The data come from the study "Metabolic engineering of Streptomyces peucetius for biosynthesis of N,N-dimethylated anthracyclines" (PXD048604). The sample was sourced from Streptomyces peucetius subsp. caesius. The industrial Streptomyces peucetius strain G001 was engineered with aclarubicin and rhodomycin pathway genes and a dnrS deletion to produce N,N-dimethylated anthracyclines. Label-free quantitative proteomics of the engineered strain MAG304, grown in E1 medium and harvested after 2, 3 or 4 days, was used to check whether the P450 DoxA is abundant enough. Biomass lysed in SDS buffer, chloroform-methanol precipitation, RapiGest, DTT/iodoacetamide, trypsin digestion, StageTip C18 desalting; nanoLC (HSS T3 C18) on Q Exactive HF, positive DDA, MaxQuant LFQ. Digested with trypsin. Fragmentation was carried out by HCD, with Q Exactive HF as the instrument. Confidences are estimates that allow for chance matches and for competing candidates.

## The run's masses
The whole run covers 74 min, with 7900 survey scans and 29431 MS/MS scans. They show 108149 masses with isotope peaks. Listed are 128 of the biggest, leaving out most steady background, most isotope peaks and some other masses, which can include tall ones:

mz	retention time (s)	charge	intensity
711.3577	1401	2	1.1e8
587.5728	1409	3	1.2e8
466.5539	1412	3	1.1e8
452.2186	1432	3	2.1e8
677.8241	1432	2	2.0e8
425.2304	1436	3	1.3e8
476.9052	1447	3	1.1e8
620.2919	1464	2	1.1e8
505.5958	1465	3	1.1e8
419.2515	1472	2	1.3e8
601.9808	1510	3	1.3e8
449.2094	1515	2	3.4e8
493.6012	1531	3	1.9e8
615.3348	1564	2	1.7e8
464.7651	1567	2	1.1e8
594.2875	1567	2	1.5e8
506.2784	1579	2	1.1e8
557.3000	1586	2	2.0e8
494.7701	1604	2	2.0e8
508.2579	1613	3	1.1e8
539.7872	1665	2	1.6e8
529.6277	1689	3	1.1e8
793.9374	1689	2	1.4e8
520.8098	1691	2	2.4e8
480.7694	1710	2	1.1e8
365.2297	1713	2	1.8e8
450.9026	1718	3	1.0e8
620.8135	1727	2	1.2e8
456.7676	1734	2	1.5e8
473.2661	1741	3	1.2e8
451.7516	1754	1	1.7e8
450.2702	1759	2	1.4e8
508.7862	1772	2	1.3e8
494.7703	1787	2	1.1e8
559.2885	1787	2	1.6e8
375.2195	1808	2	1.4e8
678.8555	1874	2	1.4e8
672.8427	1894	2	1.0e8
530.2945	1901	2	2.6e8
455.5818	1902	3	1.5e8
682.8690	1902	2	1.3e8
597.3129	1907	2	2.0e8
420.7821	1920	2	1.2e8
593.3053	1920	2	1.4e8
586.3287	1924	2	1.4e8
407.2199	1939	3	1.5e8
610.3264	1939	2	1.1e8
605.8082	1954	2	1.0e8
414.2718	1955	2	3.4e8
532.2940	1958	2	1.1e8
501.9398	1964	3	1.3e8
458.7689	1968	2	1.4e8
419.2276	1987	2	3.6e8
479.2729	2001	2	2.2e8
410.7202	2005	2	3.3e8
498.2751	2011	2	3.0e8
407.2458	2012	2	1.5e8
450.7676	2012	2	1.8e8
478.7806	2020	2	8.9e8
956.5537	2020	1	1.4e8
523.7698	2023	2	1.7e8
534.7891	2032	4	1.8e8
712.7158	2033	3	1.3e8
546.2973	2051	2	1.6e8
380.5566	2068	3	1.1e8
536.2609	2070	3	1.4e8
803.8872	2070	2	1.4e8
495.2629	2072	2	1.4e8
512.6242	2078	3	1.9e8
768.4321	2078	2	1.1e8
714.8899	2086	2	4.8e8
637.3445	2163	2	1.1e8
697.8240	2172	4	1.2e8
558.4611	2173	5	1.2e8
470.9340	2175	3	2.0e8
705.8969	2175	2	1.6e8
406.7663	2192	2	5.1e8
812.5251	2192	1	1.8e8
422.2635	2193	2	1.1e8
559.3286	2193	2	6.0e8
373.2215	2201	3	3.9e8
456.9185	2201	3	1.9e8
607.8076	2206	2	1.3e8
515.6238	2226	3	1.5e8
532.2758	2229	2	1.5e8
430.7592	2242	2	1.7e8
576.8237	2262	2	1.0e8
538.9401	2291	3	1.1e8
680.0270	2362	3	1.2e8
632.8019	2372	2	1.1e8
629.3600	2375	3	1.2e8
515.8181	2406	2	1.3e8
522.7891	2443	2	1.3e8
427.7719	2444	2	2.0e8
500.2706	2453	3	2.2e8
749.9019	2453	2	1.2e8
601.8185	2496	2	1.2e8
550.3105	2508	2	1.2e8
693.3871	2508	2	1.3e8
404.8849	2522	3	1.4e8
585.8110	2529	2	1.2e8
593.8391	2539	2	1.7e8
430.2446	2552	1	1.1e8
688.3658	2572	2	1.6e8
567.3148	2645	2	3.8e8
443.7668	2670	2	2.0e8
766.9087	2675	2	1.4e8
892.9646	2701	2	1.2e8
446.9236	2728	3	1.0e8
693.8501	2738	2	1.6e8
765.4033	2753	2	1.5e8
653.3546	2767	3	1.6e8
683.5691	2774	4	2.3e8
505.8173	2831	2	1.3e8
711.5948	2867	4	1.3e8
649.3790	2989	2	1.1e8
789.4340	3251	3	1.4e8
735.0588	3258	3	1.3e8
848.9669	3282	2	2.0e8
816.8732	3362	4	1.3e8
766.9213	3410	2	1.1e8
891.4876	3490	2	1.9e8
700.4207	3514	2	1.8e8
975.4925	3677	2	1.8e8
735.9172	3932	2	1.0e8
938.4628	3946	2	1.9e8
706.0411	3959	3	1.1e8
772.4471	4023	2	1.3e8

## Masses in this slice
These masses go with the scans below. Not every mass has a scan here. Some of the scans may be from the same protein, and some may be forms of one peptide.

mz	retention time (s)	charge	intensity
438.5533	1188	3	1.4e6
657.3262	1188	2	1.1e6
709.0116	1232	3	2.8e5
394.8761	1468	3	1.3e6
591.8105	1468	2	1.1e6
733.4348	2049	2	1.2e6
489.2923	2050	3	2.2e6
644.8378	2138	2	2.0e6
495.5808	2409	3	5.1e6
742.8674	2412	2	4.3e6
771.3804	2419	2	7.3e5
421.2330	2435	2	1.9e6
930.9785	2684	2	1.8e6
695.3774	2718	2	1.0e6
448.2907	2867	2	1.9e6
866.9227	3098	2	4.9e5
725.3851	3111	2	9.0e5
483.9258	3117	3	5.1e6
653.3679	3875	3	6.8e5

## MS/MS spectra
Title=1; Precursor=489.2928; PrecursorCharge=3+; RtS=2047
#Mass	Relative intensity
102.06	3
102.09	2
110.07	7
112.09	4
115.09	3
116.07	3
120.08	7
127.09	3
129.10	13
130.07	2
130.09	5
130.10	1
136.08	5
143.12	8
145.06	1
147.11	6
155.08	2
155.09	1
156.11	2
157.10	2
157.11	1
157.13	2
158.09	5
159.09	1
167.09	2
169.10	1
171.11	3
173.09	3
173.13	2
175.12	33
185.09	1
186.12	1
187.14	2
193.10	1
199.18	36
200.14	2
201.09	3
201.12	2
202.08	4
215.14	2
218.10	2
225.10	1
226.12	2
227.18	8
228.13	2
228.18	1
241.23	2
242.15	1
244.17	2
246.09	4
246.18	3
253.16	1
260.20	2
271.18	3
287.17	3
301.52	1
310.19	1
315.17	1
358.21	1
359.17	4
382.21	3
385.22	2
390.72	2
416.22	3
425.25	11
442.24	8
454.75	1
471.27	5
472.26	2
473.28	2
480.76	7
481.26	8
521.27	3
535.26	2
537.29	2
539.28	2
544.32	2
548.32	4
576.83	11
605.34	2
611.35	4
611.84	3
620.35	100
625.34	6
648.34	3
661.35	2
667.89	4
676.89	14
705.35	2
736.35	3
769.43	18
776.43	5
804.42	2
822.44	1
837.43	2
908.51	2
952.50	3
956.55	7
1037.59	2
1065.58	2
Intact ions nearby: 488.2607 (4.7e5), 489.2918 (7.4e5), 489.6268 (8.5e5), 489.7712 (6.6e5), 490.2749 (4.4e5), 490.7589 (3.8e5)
Peak identities: 175.12 [y_1], 544.32 [y_5], 769.43 [y_7], 385.22 [y_7^2], 548.32 [y_10^2], 576.83 [y_11^2], 620.35 [y_12^2], 676.89 [y_13^2], 227.18 [b_2], 157.11 [y_1-H2O], 158.09 [y_1-NH3], 271.18 [y_2-NH3], 908.51 [y_8-NH3], 454.75 [y_8-NH3^2], 611.35 [y_12-H2O^2], 611.84 [y_12-NH3^2], 667.89 [y_13-H2O^2], 199.18 [a_2], 143.12 [int. GL-CO], 145.06 [int. SG], 171.11 [int. GL], 173.13 [int. LS-CO], 201.12 [int. LS], 202.08 [int. SGG], 226.12 [int. PQ], 228.13 [int. GGL], 242.15 [int. QL], 315.17 [int. LSGG], 112.09 [imm(R-NH3)]
Plausible peptides:
  LLSGGLRPQAGQLR: 0.99

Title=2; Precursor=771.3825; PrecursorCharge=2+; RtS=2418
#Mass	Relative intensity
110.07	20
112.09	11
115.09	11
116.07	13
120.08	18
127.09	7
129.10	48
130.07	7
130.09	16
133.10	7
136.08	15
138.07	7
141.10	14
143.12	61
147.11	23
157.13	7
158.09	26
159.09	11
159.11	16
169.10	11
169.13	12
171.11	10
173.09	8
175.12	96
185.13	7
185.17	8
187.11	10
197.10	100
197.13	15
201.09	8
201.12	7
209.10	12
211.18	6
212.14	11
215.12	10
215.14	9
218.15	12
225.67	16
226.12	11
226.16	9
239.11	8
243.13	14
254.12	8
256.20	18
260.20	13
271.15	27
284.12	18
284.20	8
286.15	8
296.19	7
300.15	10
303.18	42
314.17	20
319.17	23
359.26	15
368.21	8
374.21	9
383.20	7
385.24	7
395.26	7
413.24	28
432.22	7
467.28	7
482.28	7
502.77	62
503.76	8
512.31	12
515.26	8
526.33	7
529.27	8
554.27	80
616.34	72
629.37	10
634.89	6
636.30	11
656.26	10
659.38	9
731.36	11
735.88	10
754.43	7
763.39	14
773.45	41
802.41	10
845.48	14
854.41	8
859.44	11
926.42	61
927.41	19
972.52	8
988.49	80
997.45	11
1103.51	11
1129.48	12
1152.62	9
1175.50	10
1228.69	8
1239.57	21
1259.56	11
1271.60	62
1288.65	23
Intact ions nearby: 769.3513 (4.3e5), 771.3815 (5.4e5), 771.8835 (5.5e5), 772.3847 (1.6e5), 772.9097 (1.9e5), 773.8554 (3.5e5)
Peak identities: 175.12 [y_1], 303.18 [y_3], 432.22 [y_4], 616.34 [y_6], 731.36 [y_7], 802.41 [y_8], 988.49 [y_9], 1103.51 [y_10], 1271.60 [y_12], 636.30 [y_12^2], 271.15 [b_2], 554.27 [b_5], 926.42 [b_8], 997.45 [b_9], 1239.57 [b_11], 158.09 [y_1-NH3], 215.12 [y_2-NH3], 286.15 [y_3-NH3], 254.12 [b_2-NH3], 284.12 [int. PAD], 300.15 [int. DAI], 314.17 [int. AIE], 656.26 [int. PADWAD], 112.09 [imm(R-NH3)], 159.09 [imm(W)]
Plausible peptides:
  [Carbamidomethyl]-GRPADWADAIEAGR: 0.40
  another sequence or form: 0.60

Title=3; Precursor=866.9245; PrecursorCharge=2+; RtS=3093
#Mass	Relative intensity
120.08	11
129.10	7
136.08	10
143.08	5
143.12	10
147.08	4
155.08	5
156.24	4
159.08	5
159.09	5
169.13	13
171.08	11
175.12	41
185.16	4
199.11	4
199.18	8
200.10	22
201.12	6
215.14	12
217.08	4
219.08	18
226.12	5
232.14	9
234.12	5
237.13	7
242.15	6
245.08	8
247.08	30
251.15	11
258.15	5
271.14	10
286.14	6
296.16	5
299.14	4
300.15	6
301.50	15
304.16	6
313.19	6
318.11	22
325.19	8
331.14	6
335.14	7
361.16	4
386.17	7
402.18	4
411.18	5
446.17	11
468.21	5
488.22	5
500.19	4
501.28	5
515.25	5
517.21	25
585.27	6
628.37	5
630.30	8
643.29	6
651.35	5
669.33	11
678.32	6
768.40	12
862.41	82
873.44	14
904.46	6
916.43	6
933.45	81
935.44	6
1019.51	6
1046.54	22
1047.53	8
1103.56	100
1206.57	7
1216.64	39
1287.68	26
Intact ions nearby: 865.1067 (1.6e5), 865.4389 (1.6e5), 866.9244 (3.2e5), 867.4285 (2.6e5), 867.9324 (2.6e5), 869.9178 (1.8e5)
Peak identities: 175.12 [y_1], 304.16 [y_2], 862.41 [y_7], 933.45 [y_8], 1046.54 [y_9], 1103.56 [y_10], 1216.64 [y_11], 1287.68 [y_12], 247.08 [b_2], 318.11 [b_3], 446.17 [b_4], 517.21 [b_5], 630.30 [b_6], 916.43 [y_8-NH3], 515.25 [y_9-NH3^2], 500.19 [b_5-NH3], 219.08 [a_2], 200.10 [int. AQ], 242.15 [int. ALG], 271.14 [int. AQA], 286.14 [int. PST], 313.19 [int. QAL], 402.18 [int. MAQA]
Plausible peptides:
  DMAQALGIAPSTC[Carbamidomethyl]LER: 0.99

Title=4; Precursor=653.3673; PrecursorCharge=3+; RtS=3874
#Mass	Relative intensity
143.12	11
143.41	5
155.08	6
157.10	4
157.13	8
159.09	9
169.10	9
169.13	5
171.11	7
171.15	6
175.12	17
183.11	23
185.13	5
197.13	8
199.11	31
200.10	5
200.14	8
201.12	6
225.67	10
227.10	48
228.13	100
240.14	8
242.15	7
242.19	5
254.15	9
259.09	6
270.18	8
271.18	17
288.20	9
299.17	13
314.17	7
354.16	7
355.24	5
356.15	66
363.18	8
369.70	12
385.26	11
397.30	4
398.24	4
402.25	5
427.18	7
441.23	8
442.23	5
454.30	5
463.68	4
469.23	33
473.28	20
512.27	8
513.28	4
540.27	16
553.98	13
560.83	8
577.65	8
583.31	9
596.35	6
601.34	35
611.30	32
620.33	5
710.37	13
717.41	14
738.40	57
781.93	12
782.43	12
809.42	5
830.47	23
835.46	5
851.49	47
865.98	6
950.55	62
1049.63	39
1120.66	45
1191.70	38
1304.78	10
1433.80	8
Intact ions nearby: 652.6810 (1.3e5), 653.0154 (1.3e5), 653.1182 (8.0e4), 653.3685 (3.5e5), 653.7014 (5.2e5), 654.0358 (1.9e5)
Peak identities: 175.12 [y_1], 288.20 [y_2], 402.25 [y_3], 473.28 [y_4], 601.34 [y_5], 738.40 [y_6], 369.70 [y_6^2], 851.49 [y_7], 950.55 [y_8], 1049.63 [y_9], 1120.66 [y_10], 560.83 [y_10^2], 1191.70 [y_11], 596.35 [y_11^2], 1304.78 [y_12], 717.41 [y_13^2], 781.93 [y_14^2], 830.47 [y_15^2], 865.98 [y_16^2], 228.13 [b_3], 299.17 [b_4], 271.18 [y_2-NH3], 200.14 [a_3], 143.12 [int. VA-CO], 157.10 [int. GV], 157.13 [int. LA-CO], 169.10 [int. AP], 171.11 [int. VA], 185.13 [int. LA], 199.11 [int. PE-CO], 200.10 [int. QA], 227.10 [int. PE], 242.15 [int. AAV], 259.09 [int. EE], 270.18 [int. AVV], 314.17 [int. ELA], 355.24 [int. LAAV], 356.15 [int. PEE], 427.18 [int. APEE], 469.23 [int. PEEL], 540.27 [int. PEELA], 611.30 [int. PEELAA], 782.43 [y_14^2 13C]
Plausible peptides:
  AGVAPEELAAVVLHQANLR: 0.99

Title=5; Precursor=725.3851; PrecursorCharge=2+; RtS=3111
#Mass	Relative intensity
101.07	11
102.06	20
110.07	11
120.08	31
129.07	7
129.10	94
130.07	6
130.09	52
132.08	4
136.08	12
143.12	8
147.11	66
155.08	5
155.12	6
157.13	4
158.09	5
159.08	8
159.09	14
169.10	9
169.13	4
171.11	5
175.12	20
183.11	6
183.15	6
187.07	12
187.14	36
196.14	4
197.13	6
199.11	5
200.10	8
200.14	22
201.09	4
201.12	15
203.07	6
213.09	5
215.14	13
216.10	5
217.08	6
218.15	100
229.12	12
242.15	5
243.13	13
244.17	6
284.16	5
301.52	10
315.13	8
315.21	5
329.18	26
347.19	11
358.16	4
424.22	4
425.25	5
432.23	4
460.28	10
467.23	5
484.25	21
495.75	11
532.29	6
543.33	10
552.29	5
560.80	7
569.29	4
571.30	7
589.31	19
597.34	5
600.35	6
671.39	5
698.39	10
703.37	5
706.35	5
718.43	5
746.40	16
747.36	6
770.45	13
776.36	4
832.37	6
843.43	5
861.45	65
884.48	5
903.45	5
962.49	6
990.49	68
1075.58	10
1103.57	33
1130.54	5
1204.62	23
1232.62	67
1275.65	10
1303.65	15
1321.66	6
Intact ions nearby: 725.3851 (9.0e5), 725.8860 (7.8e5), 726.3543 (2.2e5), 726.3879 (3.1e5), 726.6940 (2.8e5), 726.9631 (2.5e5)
Peak identities: 147.11 [y_1], 218.15 [y_2], 347.19 [y_3], 460.28 [y_4], 589.31 [y_5], 560.80 [y_9^2], 215.14 [b_2], 861.45 [b_7], 990.49 [b_8], 495.75 [b_8^2], 1103.57 [b_9], 552.29 [b_9^2], 1232.62 [b_10], 1303.65 [b_11], 129.10 [y_1-H2O], 130.09 [y_1-NH3], 200.14 [y_2-H2O], 201.12 [y_2-NH3], 329.18 [y_3-H2O], 197.13 [b_2-H2O], 843.43 [b_7-H2O], 187.14 [a_2], 1075.58 [a_9], 1204.62 [a_10], 1275.65 [a_11], 201.09 [int. EA], 229.12 [int. ID], 243.13 [int. EL], 358.16 [int. LDE], 532.29 [int. IDRF], 102.06 [imm(E)], 120.08 [imm(F)]
Plausible peptides:
  TIDRFLDELEAK: 0.99

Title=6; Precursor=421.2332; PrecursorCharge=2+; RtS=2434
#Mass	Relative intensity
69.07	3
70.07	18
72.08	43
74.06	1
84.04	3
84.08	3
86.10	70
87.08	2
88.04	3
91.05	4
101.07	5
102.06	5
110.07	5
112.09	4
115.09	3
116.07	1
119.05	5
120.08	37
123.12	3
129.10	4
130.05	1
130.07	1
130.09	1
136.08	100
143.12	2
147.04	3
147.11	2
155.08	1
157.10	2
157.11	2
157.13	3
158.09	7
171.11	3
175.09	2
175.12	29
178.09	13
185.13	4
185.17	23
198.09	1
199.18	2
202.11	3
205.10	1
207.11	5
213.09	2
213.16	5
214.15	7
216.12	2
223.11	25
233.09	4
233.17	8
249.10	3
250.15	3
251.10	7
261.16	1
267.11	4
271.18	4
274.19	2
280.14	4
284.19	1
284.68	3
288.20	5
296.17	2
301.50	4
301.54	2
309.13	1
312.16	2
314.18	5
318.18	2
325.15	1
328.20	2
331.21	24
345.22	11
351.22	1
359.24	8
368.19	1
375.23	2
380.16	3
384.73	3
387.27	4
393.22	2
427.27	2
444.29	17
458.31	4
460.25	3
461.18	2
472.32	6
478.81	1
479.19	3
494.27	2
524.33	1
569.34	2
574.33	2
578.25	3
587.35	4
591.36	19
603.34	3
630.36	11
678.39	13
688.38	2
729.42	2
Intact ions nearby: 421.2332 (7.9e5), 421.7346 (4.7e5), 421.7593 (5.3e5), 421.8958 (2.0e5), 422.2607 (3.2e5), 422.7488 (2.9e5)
Peak identities: 175.12 [y_1], 274.19 [y_2], 331.21 [y_3], 444.29 [y_4], 591.36 [y_5], 678.39 [y_6], 251.10 [b_2], 157.11 [y_1-H2O], 158.09 [y_1-NH3], 314.18 [y_3-NH3], 427.27 [y_4-NH3], 574.33 [y_5-NH3], 233.09 [b_2-H2O], 380.16 [b_3-H2O], 223.11 [a_2], 129.10 [int. GV-CO], 143.12 [int. IG-CO], 157.10 [int. GV], 171.11 [int. IG], 233.17 [int. FI-CO], 261.16 [int. FI], 318.18 [int. FIG], 72.08 [imm(V)], 86.10 [imm(L/I)], 112.09 [imm(R-NH3)], 120.08 [imm(F)], 136.08 [imm(Y)]
Plausible peptides:
  YSFIGVR: 0.99
Likely interfering peptide: AAHITPTVIALR/3 at m/z 421.59, with 280.14 [b_3], 288.20 [y_2], 359.24 [y_3], 393.22 [b_4], 472.32 [y_4], 494.27 [b_5]

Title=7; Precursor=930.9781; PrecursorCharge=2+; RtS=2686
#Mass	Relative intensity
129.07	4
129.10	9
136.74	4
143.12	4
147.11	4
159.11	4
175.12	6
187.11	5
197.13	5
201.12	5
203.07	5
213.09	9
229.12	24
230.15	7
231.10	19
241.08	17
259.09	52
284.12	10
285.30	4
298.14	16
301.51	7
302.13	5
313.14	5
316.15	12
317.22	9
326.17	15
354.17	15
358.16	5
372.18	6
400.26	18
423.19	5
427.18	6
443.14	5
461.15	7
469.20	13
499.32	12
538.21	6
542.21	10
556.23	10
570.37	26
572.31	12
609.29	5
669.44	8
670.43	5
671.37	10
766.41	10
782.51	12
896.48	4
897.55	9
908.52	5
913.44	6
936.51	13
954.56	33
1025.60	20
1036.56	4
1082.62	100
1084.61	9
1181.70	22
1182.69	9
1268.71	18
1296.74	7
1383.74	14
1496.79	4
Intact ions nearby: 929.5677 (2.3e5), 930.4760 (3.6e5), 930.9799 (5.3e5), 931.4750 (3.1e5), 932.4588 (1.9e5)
Peak identities: -
Plausible peptides: no reliable match

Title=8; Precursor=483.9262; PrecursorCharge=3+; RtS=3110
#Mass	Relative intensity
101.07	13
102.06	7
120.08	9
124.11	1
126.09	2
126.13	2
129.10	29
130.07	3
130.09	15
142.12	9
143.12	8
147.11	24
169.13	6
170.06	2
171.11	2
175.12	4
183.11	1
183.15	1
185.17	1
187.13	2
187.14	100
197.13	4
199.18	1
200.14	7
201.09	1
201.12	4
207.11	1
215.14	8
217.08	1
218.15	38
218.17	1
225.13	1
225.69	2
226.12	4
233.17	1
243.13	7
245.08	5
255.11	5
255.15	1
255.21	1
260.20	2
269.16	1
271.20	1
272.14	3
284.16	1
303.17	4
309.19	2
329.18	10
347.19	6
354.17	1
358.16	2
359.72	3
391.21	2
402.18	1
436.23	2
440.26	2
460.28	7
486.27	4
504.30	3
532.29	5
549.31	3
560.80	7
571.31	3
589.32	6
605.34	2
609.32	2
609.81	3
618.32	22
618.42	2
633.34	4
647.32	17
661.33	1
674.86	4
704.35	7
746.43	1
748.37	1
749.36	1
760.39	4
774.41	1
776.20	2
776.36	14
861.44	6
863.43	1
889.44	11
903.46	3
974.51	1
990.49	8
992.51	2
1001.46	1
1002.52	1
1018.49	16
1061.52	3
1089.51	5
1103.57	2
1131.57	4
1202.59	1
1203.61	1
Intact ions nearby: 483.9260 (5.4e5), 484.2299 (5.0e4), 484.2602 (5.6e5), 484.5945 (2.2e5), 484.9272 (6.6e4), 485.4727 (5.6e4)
Same neutral mass as scan 5, in a different charge state and at about the same time. The peaks in common include that scan's b_8, b_9, y_1, y_2, y_3, y_4, y_5 and y_9^2.
Peak identities: 147.11 [y_1], 218.15 [y_2], 347.19 [y_3], 460.28 [y_4], 589.32 [y_5], 704.35 [y_6], 560.80 [y_9^2], 618.32 [y_10^2], 674.86 [y_11^2], 215.14 [b_2], 486.27 [b_4], 633.34 [b_5], 746.43 [b_6], 861.44 [b_7], 990.49 [b_8], 1103.57 [b_9], 129.10 [y_1-H2O], 130.09 [y_1-NH3], 200.14 [y_2-H2O], 201.12 [y_2-NH3], 329.18 [y_3-H2O], 571.31 [y_5-H2O], 609.32 [y_10-H2O^2], 609.81 [y_10-NH3^2], 197.13 [b_2-H2O], 187.14 [a_2], 605.34 [a_5], 201.09 [int. EA], 217.08 [int. DE-CO], 225.13 [int. EL-H2O], 243.13 [int. EL], 245.08 [int. DE], 272.14 [int. DR], 358.16 [int. LDE], 532.29 [int. IDRF], 102.06 [imm(E)], 120.08 [imm(F)]
Plausible peptides:
  TIDRFLDELEAK: 0.99

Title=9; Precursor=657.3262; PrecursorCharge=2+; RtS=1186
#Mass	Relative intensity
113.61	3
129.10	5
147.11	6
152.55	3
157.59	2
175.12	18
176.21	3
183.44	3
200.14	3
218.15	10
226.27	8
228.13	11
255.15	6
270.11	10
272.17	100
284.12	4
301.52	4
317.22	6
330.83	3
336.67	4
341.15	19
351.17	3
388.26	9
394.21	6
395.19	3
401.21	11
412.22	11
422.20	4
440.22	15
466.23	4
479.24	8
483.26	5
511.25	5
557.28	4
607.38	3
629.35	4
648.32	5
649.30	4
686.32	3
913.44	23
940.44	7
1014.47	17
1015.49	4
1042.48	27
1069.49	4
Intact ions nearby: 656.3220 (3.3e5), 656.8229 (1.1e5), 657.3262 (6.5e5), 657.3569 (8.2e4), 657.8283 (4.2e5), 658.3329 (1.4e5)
Peak identities: 175.12 [y_1], 272.17 [y_2], 401.21 [y_3], 336.67 [y_5^2], 479.24 [y_8^2], 228.13 [b_2], 913.44 [b_8], 1042.48 [b_9], 255.15 [y_2-NH3], 940.44 [y_8-NH3], 1069.49 [y_9-NH3], 200.14 [a_2], 648.32 [prec-H2O^2]
Plausible peptides:
  LNEGVERDEPR: 0.99

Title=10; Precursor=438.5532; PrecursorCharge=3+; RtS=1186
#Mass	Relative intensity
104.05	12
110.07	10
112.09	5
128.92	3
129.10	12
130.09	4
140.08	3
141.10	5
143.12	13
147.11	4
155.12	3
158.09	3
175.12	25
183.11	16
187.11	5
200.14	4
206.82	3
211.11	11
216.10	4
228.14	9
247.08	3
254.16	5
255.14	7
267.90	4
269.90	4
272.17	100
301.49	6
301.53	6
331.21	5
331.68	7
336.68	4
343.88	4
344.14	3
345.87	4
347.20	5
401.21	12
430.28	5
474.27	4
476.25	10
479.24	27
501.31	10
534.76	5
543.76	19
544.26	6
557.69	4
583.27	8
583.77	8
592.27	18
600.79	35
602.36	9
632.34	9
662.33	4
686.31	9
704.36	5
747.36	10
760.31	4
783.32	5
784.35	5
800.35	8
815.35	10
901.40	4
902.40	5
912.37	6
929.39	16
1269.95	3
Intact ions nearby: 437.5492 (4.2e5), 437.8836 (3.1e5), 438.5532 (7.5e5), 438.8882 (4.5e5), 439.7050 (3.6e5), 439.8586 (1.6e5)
Same neutral mass as scan 9, in a different charge state and at about the same time. Recurring here: that scan's b_2, y_1, y_2, y_3, y_5^2 and y_8^2.
Peak identities: 175.12 [y_1], 272.17 [y_2], 401.21 [y_3], 336.68 [y_5^2], 479.24 [y_8^2], 543.76 [y_9^2], 600.79 [y_10^2], 228.14 [b_2], 158.09 [y_1-NH3], 254.16 [y_2-H2O], 255.14 [y_2-NH3], 784.35 [y_6-NH3], 534.76 [y_9-H2O^2], 592.27 [y_10-NH3^2], 211.11 [b_2-NH3], 200.14 [a_2], 112.09 [imm(R-NH3)]
Plausible peptides:
  LNEGVERDEPR: 0.99

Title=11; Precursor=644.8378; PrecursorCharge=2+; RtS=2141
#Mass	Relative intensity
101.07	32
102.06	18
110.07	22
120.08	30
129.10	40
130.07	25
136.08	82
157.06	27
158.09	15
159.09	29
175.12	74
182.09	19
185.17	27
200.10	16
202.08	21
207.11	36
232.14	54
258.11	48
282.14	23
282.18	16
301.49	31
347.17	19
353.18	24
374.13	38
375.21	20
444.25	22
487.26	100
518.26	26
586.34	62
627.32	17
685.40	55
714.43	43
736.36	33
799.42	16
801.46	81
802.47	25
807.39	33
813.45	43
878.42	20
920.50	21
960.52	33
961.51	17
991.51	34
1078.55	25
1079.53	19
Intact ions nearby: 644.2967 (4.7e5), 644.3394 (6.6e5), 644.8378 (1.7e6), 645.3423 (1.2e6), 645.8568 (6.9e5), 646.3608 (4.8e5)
Peak identities: 175.12 [y_1], 487.26 [y_4], 586.34 [y_5], 685.40 [y_6], 813.45 [y_7], 960.52 [y_8], 258.11 [b_3], 158.09 [y_1-NH3], 101.07 [a_2], 347.17 [int. AFQ], 102.06 [imm(E)], 120.08 [imm(F)]
Plausible peptides:
  AGEAFQVVPSQR: 0.99

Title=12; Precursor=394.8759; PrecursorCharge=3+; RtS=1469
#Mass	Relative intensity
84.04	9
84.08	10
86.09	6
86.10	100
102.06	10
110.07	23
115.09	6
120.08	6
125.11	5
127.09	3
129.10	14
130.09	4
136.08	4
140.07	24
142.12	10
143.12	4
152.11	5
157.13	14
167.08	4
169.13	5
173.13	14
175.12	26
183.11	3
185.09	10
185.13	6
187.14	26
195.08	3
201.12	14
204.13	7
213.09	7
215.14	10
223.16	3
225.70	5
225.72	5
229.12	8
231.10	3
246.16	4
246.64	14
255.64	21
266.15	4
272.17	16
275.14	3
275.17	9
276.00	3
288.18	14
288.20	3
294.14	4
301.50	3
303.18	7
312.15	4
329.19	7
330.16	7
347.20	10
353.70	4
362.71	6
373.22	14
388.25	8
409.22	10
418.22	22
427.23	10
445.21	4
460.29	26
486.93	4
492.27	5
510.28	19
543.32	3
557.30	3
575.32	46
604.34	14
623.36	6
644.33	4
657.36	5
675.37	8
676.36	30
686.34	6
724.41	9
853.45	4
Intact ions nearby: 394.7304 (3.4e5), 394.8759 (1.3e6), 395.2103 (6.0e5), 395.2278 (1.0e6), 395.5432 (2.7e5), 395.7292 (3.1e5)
Peak identities: 175.12 [y_1], 272.17 [y_2], 373.22 [y_3], 510.28 [y_4], 255.64 [y_4^2], 623.36 [y_5], 724.41 [y_6], 362.71 [y_6^2], 853.45 [y_7], 427.23 [y_7^2], 231.10 [b_2], 330.16 [b_3], 492.27 [y_4-H2O], 246.64 [y_4-H2O^2], 303.18 [y_5-H2O^2], 353.70 [y_6-H2O^2], 418.22 [y_7-H2O^2], 213.09 [b_2-H2O], 312.15 [b_3-H2O], 102.06 [a_1], 173.13 [int. TV-CO], 183.11 [int. TV-H2O], 187.14 [int. TL-CO], 201.12 [int. TV], 215.14 [int. TL], 229.12 [int. VE], 84.04 [imm(E-H2O)], 86.10 [imm(L/I)], 110.07 [imm(H)]
Plausible peptides:
  ETVETLHTPR: 0.99

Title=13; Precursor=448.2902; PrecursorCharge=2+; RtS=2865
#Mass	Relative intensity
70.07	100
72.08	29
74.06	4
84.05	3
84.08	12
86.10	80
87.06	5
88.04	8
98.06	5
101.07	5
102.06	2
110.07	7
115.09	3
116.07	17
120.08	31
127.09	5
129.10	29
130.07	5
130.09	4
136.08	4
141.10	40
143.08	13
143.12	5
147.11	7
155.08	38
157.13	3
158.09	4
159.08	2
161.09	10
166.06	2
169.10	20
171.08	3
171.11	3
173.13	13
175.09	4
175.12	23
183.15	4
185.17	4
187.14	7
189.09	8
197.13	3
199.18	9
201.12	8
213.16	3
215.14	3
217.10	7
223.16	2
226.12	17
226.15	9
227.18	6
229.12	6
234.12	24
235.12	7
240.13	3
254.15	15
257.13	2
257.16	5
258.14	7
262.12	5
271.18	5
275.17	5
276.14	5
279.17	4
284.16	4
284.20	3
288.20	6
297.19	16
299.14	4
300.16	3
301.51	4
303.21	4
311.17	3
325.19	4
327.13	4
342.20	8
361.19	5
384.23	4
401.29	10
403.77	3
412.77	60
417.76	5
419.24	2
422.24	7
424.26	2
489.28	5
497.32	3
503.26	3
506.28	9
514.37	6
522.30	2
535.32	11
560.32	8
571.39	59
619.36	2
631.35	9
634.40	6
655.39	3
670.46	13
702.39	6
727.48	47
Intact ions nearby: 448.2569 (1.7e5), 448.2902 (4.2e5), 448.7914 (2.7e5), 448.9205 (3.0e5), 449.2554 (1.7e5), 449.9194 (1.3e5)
Peak identities: 175.12 [y_1], 288.20 [y_2], 401.29 [y_3], 514.37 [y_4], 571.39 [y_5], 670.46 [y_6], 727.48 [y_7], 412.77 [y_8^2], 169.10 [b_2], 226.12 [b_3], 325.19 [b_4], 158.09 [y_1-NH3], 271.18 [y_2-NH3], 141.10 [a_2], 297.19 [a_4], 127.09 [int. PG-CO], 143.12 [int. GL-CO], 155.08 [int. PG], 171.11 [int. GL], 199.18 [int. LL-CO], 227.18 [int. LL], 254.15 [int. PGV], 284.20 [int. GLL], 311.17 [int. PGVG], 424.26 [int. PGVGL], 70.07 [imm(P)], 72.08 [imm(V)], 86.10 [imm(L/I)]
Plausible peptides:
  APGVGLLLR: 0.99
Likely interfering peptide: STLLDLAAAADRK/3 at m/z 448.92, with 147.11 [y_1], 189.09 [b_2], 303.21 [y_2], 489.28 [y_4], 560.32 [y_5], 631.35 [y_6], 702.39 [y_7]

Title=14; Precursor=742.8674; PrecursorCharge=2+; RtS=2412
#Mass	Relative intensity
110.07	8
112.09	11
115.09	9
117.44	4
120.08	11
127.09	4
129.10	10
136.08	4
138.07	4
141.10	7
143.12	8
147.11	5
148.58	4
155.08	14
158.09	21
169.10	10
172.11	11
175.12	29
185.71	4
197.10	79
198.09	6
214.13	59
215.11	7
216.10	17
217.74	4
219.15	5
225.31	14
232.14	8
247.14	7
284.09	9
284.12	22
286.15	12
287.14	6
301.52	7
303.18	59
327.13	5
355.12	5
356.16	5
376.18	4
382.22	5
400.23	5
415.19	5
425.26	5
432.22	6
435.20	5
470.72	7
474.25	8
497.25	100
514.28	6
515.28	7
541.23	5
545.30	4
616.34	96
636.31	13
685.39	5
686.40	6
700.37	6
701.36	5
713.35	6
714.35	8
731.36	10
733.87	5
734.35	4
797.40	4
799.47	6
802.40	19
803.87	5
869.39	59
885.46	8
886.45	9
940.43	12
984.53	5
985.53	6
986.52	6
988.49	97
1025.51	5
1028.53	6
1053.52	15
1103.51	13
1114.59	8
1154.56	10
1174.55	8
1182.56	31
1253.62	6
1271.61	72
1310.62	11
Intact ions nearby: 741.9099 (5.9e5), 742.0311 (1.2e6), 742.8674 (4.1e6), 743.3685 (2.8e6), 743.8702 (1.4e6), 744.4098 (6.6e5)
Peak identities: 175.12 [y_1], 232.14 [y_2], 303.18 [y_3], 432.22 [y_4], 545.30 [y_5], 616.34 [y_6], 731.36 [y_7], 802.40 [y_8], 988.49 [y_9], 1103.51 [y_10], 1174.55 [y_11], 1271.61 [y_12], 636.31 [y_12^2], 714.35 [y_13^2], 214.13 [b_2], 382.22 [b_4], 497.25 [b_5], 869.39 [b_8], 435.20 [b_8^2], 940.43 [b_9], 470.72 [b_9^2], 1053.52 [b_10], 1182.56 [b_11], 1310.62 [b_13], 158.09 [y_1-NH3], 215.11 [y_2-NH3], 286.15 [y_3-NH3], 415.19 [y_4-NH3], 713.35 [y_7-H2O], 197.10 [b_2-NH3], 1154.56 [a_11], 734.35 [prec-NH3^2], 141.10 [int. PA-CO], 169.10 [int. PA], 284.12 [int. PAD], 112.09 [imm(R-NH3)]
Plausible peptides:
  GRPADWADAIEAGR: 0.99

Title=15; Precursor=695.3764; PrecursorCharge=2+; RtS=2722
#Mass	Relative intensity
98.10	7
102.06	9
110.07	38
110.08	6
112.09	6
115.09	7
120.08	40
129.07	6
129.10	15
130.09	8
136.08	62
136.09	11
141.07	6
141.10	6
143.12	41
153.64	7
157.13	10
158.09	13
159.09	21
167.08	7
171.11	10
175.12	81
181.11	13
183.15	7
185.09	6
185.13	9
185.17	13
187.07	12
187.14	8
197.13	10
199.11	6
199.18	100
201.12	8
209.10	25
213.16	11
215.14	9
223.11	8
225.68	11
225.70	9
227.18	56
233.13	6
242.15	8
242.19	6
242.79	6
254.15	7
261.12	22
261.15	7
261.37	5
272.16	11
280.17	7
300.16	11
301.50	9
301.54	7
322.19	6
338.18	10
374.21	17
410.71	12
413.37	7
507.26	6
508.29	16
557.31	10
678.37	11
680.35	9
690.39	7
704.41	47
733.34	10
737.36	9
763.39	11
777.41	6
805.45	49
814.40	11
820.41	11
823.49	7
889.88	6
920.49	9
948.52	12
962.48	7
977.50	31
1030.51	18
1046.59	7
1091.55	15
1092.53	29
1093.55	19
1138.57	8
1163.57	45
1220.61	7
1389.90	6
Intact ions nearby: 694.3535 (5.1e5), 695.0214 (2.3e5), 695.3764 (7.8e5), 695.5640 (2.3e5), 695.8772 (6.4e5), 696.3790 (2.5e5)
Peak identities: 175.12 [y_1], 338.18 [y_2], 508.29 [y_4], 704.41 [y_6], 805.45 [y_7], 920.49 [y_8], 977.50 [y_9], 1092.53 [y_10], 1163.57 [y_11], 227.18 [b_2], 158.09 [y_1-NH3], 199.18 [a_2], 143.12 [int. GL-CO], 157.13 [int. LA-CO], 171.11 [int. GL], 185.13 [int. LA], 187.07 [int. AD], 197.13 [int. PV], 199.11 [int. TP], 254.15 [int. PVG], 300.16 [int. LAD], 112.09 [imm(R-NH3)], 136.08 [imm(Y)]
Plausible peptides:
  LLADGDTPVGLYR: 0.99

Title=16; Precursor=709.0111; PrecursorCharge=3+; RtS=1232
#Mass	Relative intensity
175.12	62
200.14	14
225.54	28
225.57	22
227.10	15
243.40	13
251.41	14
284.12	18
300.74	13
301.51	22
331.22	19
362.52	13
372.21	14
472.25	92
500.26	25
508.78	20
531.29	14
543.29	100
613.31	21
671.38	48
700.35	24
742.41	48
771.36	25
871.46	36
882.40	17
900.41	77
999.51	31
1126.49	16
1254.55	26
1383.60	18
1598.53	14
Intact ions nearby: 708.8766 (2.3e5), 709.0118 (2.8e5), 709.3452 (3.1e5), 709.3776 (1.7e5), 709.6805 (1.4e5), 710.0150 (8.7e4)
Peak identities: 175.12 [y_1], 472.25 [y_4], 543.29 [y_5], 671.38 [y_6], 742.41 [y_7], 871.46 [y_8], 999.51 [y_10], 500.26 [y_10^2], 613.31 [y_12^2], 771.36 [b_7], 900.41 [b_8], 1126.49 [b_10], 1254.55 [b_12], 1383.60 [b_13], 882.40 [b_8-H2O], 200.14 [int. AK], 227.10 [int. EP], 284.12 [int. PEG]
Plausible peptides:
  EAVREGEEPEGAEAKAPAER: 0.90

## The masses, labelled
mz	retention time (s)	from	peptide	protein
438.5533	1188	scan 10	LNEGVERDEPR	-
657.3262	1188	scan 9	LNEGVERDEPR	-
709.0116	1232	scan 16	EAVREGEEPEGAEAKAPAER	-
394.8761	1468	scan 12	ETVETLHTPR	trpE
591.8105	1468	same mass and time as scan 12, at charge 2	ETVETLHTPR	trpE
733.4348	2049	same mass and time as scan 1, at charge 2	LLSGGLRPQAGQLR	-
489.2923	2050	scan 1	LLSGGLRPQAGQLR	-
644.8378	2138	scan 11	AGEAFQVVPSQR	trpE
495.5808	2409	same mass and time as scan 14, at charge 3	GRPADWADAIEAGR	-
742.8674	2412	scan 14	GRPADWADAIEAGR	-
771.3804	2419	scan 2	[Carbamidomethyl]-GRPADWADAIEAGR (only a guess)	-
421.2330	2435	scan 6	YSFIGVR	trpE
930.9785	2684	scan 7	unassigned	-
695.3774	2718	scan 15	LLADGDTPVGLYR	trpE
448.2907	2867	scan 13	APGVGLLLR	-
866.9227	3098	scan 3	DMAQALGIAPSTC[Carbamidomethyl]LER	-
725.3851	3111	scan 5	TIDRFLDELEAK	-
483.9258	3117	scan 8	TIDRFLDELEAK	-
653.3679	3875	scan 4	AGVAPEELAAVVLHQANLR	-

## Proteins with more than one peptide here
- Scans 6, 11, 12 and 15: 4 peptides of Anthranilate synthase component 1 (trpE, A0ABY6I3N7). These scans cover residues 22-34, 58-64, 98-107 and 241-252 of its 500 residues.